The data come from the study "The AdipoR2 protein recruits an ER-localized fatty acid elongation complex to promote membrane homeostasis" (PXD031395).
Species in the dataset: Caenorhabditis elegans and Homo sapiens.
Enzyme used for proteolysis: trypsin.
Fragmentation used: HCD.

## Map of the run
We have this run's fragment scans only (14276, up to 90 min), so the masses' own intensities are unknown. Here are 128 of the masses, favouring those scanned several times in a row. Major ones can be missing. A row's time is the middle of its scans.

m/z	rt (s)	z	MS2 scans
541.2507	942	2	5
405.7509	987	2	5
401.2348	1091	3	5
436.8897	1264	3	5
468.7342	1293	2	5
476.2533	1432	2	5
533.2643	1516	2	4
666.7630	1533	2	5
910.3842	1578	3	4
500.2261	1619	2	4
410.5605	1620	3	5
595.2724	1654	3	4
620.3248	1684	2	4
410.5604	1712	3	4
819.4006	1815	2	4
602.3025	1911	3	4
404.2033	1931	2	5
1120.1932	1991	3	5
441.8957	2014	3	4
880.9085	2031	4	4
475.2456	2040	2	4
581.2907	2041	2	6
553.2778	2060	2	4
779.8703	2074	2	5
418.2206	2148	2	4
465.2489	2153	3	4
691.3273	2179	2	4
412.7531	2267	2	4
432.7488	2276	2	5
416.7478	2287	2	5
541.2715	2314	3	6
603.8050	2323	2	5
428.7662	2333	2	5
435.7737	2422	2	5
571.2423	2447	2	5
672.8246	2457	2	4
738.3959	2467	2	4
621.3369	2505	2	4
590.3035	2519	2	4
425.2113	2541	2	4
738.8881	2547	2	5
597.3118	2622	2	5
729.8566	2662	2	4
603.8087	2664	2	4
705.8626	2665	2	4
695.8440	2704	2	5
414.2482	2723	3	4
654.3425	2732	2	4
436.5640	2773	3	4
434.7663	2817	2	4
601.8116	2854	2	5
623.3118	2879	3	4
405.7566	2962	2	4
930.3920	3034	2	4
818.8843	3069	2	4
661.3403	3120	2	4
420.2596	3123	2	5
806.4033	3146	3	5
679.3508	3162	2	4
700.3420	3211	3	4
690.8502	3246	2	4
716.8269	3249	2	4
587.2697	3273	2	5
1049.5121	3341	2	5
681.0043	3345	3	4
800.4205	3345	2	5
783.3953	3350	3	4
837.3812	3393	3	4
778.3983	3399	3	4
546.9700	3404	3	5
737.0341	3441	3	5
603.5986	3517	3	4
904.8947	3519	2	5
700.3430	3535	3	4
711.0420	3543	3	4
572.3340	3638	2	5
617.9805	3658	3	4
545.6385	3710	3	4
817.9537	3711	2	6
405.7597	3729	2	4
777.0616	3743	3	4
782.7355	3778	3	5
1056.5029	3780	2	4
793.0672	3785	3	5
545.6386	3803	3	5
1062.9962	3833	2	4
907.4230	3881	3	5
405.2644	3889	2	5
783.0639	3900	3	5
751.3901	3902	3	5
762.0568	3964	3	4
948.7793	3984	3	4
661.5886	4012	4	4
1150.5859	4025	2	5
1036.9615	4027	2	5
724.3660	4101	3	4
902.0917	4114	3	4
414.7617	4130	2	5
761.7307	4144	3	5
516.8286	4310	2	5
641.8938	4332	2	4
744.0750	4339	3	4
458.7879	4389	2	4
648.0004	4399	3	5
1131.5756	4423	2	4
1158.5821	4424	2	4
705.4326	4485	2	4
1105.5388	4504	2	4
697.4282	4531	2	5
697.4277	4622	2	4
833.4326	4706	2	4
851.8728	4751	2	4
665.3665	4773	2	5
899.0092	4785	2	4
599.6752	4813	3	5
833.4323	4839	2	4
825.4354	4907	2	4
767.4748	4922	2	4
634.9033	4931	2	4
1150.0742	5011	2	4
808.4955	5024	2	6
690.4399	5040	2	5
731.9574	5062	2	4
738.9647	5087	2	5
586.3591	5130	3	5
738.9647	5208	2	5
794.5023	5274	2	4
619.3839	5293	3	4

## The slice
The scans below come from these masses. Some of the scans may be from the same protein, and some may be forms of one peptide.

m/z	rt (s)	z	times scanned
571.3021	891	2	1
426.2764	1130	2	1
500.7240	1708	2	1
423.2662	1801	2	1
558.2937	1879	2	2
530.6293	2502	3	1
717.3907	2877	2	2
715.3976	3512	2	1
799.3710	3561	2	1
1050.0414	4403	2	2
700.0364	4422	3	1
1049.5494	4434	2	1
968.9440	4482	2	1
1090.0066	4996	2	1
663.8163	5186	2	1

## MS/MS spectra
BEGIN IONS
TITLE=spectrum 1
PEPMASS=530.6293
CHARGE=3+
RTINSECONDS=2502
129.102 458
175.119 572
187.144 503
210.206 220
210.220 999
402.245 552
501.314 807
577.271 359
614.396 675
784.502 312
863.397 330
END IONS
Ranked matches: {"RYEQQTGLLVVQR": "99%"}
Annotation:
501.314	y4
614.396	y5
175.119	y1
402.245	y3
577.271	b4
863.397	b7
784.502	y7

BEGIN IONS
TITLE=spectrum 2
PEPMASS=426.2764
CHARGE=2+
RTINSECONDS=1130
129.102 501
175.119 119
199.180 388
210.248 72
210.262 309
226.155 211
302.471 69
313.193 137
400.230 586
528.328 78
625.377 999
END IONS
Ranked matches: {"ILPKPQR": "98%"}
Annotation:
625.377	y5
400.230	y3
199.180	a2
226.155	internal PK
313.193	y5++
175.119	y1
528.328	y4

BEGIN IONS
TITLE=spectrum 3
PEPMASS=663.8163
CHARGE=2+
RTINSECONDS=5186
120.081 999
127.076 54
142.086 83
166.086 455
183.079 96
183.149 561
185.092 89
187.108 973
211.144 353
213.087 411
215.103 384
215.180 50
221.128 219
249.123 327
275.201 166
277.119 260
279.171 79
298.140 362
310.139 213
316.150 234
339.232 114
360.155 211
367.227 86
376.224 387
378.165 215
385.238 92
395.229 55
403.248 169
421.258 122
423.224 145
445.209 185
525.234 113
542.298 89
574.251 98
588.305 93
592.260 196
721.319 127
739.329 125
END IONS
Ranked matches: {"DVTFEFPDPIF": "99%"}
Annotation:
120.081	immonium F
187.108	a2
183.149	internal PI-CO
166.086	y1
213.087	internal PD
376.224	y3
215.103	b2
298.140	b3-H2O
211.144	internal PI
249.123	internal TF
277.119	internal FE
316.150	b3
221.128	internal TF-CO
378.165	internal TFE
310.139	internal PDP
360.155	internal FPD
592.260	b5
445.209	b4-H2O
423.224	internal PDPI
721.319	b6-H2O
739.329	b6
525.234	internal TFEF
574.251	b5-H2O
588.305	y5
185.092	internal PD-CO
279.171	y2

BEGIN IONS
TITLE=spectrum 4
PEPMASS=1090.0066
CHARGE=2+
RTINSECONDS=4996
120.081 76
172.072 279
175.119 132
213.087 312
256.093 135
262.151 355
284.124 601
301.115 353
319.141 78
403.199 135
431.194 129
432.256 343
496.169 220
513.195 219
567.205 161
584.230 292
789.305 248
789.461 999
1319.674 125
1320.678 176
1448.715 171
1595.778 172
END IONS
Ranked matches: {"[Acetyl]-SGNPDAFENDPGFPFLGISR": "90%"}
Annotation:
789.461	y7
284.124	internal PDA
262.151	y2
301.115	b3
432.256	y4
213.087	internal PD
584.230	b6
172.072	internal GN
496.169	b5-NH3
513.195	b5
1320.678	y12 iso1
1595.778	y14
1448.715	y13
567.205	b6-NH3
175.119	y1
431.194	internal PDAF
1319.674	y12
120.081	immonium F

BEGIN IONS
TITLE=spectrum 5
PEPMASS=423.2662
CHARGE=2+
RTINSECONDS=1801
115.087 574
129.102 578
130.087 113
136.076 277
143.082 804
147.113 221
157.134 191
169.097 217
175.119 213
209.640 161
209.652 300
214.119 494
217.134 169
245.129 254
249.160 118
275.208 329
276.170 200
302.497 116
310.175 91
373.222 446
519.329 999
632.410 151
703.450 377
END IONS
Ranked matches: {"AAALPFKK": "99%"}
Annotation:
519.329	y4
143.082	b2
129.102	y1-H2O
115.087	a2
214.119	b3
373.222	internal PFK
703.450	y6
275.208	y2
245.129	internal PF
147.113	y1
276.170	internal FK
217.134	internal PF-CO
632.410	y5
130.087	y1-NH3

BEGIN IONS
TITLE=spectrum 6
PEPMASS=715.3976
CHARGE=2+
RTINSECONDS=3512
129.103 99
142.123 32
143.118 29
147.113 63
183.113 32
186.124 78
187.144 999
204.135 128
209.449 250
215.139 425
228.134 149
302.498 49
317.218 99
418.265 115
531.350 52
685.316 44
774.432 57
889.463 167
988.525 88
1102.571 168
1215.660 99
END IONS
Ranked matches: {"TIINVDNELTIGK": "99%"}
Annotation:
187.144	a2
215.139	b2
1102.571	y10
889.463	y8
228.134	internal IN
204.135	y2
418.265	y4
129.103	y1-H2O
317.218	y3
1215.660	y11
988.525	y9
186.124	y2-H2O
147.113	y1
774.432	y7
531.350	y5

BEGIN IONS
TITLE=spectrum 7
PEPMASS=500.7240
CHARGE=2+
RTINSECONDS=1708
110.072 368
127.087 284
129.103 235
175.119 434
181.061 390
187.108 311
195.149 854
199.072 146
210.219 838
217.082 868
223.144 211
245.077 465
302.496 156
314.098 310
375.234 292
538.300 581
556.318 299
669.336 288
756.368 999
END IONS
Ranked matches: {"DESMYVTR": "99%"}
Annotation:
756.368	y6
217.082	a2
538.300	y4
245.077	b2
175.119	y1
314.098	b3-H2O
375.234	y3
669.336	y5

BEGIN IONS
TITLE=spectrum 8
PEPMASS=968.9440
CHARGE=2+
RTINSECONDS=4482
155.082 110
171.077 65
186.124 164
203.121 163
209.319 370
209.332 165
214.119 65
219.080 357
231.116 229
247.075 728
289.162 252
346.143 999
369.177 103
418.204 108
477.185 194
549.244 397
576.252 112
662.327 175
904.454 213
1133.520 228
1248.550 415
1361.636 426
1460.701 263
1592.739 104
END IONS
Ranked matches: {"DMVMVLDNDELIMENR": "99%"}
Annotation:
346.143	b3
247.075	b2
1361.636	y11
1248.550	y10
549.244	y4
219.080	a2
1460.701	y12
289.162	y2
231.116	internal MV
1133.520	y9
904.454	y7
477.185	b4
662.327	y5
203.121	internal MV-CO
576.252	b5
418.204	y3

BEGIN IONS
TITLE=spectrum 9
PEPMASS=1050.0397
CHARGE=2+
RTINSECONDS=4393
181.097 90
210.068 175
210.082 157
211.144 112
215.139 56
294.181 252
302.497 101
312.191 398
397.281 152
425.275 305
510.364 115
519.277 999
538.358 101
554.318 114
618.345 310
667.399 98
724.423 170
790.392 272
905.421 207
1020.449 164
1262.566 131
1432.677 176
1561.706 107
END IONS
Ranked matches: {"LPTLLEGIEIDN[Deamidated]GDVPSTSK": "99%"}
Annotation:
519.277	y5
312.191	b3
618.345	y6
425.275	b4
790.392	y8
294.181	b3-H2O
905.421	y9
1432.677	y14
724.423	b7
1020.449	y10
397.281	a4
1262.566	y12
510.364	a5
554.318	internal PTLLE
211.144	b2
538.358	b5
667.399	b6
215.139	internal TL

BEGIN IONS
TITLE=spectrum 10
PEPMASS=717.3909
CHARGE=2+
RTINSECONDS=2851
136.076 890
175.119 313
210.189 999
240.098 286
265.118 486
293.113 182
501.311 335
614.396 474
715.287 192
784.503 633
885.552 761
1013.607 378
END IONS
Relative to scan 1, this peptide measures about 156.10 Da lighter. Shared peaks include scan 1's y1, y4, y5 and y7.
Ranked matches: {"YEQQTGLLVVQR": "99%"}
Annotation:
136.076	immonium Y
885.552	y8
784.503	y7
265.118	a2
614.396	y5
1013.607	y9
501.311	y4
175.119	y1
293.113	b2

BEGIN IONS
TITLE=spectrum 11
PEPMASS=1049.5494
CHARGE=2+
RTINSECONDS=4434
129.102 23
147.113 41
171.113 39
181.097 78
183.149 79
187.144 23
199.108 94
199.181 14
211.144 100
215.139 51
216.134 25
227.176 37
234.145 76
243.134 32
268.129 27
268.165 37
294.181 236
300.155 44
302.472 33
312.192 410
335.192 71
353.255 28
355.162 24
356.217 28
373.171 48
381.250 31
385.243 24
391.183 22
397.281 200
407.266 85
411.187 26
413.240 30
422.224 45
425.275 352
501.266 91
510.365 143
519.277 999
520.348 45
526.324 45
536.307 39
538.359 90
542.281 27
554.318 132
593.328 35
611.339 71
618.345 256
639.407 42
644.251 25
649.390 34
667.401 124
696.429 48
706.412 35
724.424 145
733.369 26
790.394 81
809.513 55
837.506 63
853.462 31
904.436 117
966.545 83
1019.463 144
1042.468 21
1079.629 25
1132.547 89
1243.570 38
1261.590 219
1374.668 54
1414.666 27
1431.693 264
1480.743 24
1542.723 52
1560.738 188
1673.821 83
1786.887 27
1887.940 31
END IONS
Against scan 9, this peptide measures about 0.98 Da lighter. Shared peaks include scan 9's b3, b4, b5, b6, b7, y5, y6 and y8. Moved by the same mass: that scan's y9 to 904.436, y10 to 1019.463, y12 to 1261.590, y14 to 1431.693.
Ranked matches: {"LPTLLEGIEIDNGDVPSTSK": "99%"}
Annotation:
519.277	y5
312.192	b3
425.275	b4
1431.693	y14
618.345	y6
294.181	b3-H2O
1261.590	y12
397.281	a4
1560.738	y15
724.424	b7
1019.463	y10
510.365	a5
554.318	internal PTLLE
667.401	b6
904.436	y9
211.144	b2
199.108	internal PT
501.266	y5-H2O
538.359	b5
1132.547	y11
407.266	b4-H2O
966.545	b9
1673.821	y16
790.394	y8
183.149	a2
181.097	internal PT-H2O
234.145	y2
611.339	internal PTLLEG
335.192	y3
837.506	b8
809.513	a8
1374.668	y13
1542.723	y15-H2O
215.139	internal TL
373.171	internal PSTS
696.429	a7
520.348	b5-H2O
422.224	y4
300.155	internal LEG
639.407	a6
147.113	y1
171.113	internal GI
1243.570	y12-H2O
227.176	internal LL
706.412	b7-H2O
649.390	b6-H2O
243.134	internal LE
1887.940	y18
413.240	internal LLEG
356.217	internal LLE
1414.666	y14-NH3
733.369	y7
216.134	y2-H2O
1079.629	b10
1480.743	b14
129.102	y1-H2O
187.144	internal TL-CO
199.181	internal LL-CO

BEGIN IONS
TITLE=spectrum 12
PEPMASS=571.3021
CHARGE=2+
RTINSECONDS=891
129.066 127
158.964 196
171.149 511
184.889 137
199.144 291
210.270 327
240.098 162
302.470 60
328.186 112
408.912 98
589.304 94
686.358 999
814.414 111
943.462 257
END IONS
Ranked matches: {"VVEQPASQQR": "90%"}
Annotation:
686.358	y6
171.149	a2
199.144	b2
943.462	y8
328.186	b3
814.414	y7
589.304	y5

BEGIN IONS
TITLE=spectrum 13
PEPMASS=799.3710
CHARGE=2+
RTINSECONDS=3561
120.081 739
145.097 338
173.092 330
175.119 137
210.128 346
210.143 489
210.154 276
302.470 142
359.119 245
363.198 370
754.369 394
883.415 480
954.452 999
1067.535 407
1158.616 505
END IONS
Ranked matches: {"TANDELAEYLDSTR": "99%"}
Annotation:
954.452	y8
883.415	y7
1067.535	y9
754.369	y6
363.198	y3
145.097	a2
173.092	b2
359.119	internal NDE
175.119	y1

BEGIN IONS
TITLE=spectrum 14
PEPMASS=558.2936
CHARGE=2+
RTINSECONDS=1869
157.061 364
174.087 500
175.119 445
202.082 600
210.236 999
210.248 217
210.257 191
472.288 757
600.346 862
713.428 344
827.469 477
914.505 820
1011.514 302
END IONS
Ranked matches: {"NSSNLQSPLR": "99%"}
Annotation:
600.346	y5
914.505	y8
472.288	y4
202.082	b2
174.087	a2
827.469	y7
175.119	y1
713.428	y6

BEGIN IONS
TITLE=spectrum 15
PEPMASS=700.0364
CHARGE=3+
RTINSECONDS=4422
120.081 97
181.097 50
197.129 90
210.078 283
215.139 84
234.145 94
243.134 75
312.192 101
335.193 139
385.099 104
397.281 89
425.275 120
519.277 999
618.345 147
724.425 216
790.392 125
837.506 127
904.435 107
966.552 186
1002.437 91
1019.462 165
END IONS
Same neutral mass as scan 11, in a different charge state and at about the same time. The peaks in common include that scan's b9, y2, y3, y5, y6, y8, y9 and y10.
Ranked matches: {"LPTLLEGIEIDNGDVPSTSK": "99%"}
Annotation:
519.277	y5
724.425	b7
966.552	b9
1019.462	y10
618.345	y6
335.193	y3
837.506	b8
790.392	y8
425.275	b4
904.435	y9
312.192	b3
234.145	y2
1002.437	y10-NH3
197.129	internal VP
397.281	a4
215.139	internal TL
243.134	internal LE

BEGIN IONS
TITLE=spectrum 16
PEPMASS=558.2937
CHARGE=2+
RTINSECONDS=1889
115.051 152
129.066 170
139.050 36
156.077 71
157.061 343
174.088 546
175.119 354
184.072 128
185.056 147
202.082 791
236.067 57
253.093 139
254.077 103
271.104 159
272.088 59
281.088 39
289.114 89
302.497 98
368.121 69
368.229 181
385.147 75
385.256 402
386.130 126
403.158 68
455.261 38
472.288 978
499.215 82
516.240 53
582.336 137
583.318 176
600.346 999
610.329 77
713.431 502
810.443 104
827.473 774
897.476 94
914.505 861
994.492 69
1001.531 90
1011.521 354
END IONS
Same precursor as scan 14 and at about the same time. The peaks in common include that scan's b2, y1, y4, y5, y6, y7 and y8.
Ranked matches: {"NSSNLQSPLR": "99%"}
Annotation:
600.346	y5
472.288	y4
914.505	y8
202.082	b2
827.473	y7
174.088	a2
713.431	y6
385.256	y3
175.119	y1
368.229	y3-NH3
583.318	y5-NH3
271.104	b3-H2O
185.056	b2-NH3
582.336	y5-H2O
184.072	b2-H2O
386.130	b4-NH3
810.443	y7-NH3
897.476	y8-NH3
1001.531	y9
289.114	b3
499.215	b5-NH3
385.147	b4-H2O
403.158	b4
272.088	b3-NH3
516.240	b5
455.261	y4-NH3

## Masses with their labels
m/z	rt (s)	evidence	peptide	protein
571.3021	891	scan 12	VVEQPASQQR	paqr-2
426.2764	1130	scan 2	ILPKPQR	rps-7
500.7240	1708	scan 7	DESMYVTR	paqr-2
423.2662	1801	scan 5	AAALPFKK	paqr-2
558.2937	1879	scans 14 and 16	NSSNLQSPLR	paqr-2
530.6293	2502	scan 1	RYEQQTGLLVVQR	myo-3
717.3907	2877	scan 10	YEQQTGLLVVQR	myo-3
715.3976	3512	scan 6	TIINVDNELTIGK	Abnormal cell migration protein 18-like fibronectin type I domain-containing protein (P92020)
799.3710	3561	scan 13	TANDELAEYLDSTR	myo-3
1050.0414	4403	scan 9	LPTLLEGIEIDN[Deamidated]GDVPSTSK	paqr-2
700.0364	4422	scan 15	LPTLLEGIEIDNGDVPSTSK	paqr-2
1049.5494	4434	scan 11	LPTLLEGIEIDNGDVPSTSK	paqr-2
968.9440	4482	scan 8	DMVMVLDNDELIMENR	paqr-2
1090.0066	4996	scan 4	[Acetyl]-SGNPDAFENDPGFPFLGISR	myo-3
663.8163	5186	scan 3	DVTFEFPDPIF	rps-7

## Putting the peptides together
- Scans 1, 4, 10 and 13: 4 peptides of Myosin-3 (myo-3, P12844, Caenorhabditis elegans). These scans cover residues 2-21, 817-829 and 1499-1512 of its 1969 residues.
- Scans 2 and 3: 2 peptides of Small ribosomal subunit protein eS7 (rps-7, Q23312, Caenorhabditis elegans). These scans cover residues 99-105 and 184-194 of its 194 residues.
- Scans 5, 7, 8, 9, 11, 12, 14, 15 and 16: 6 peptides of Adiponectin receptor protein (paqr-2, Q9N536, Caenorhabditis elegans). These scans cover residues 30-55, 113-130 and 134-161 of its 581 residues.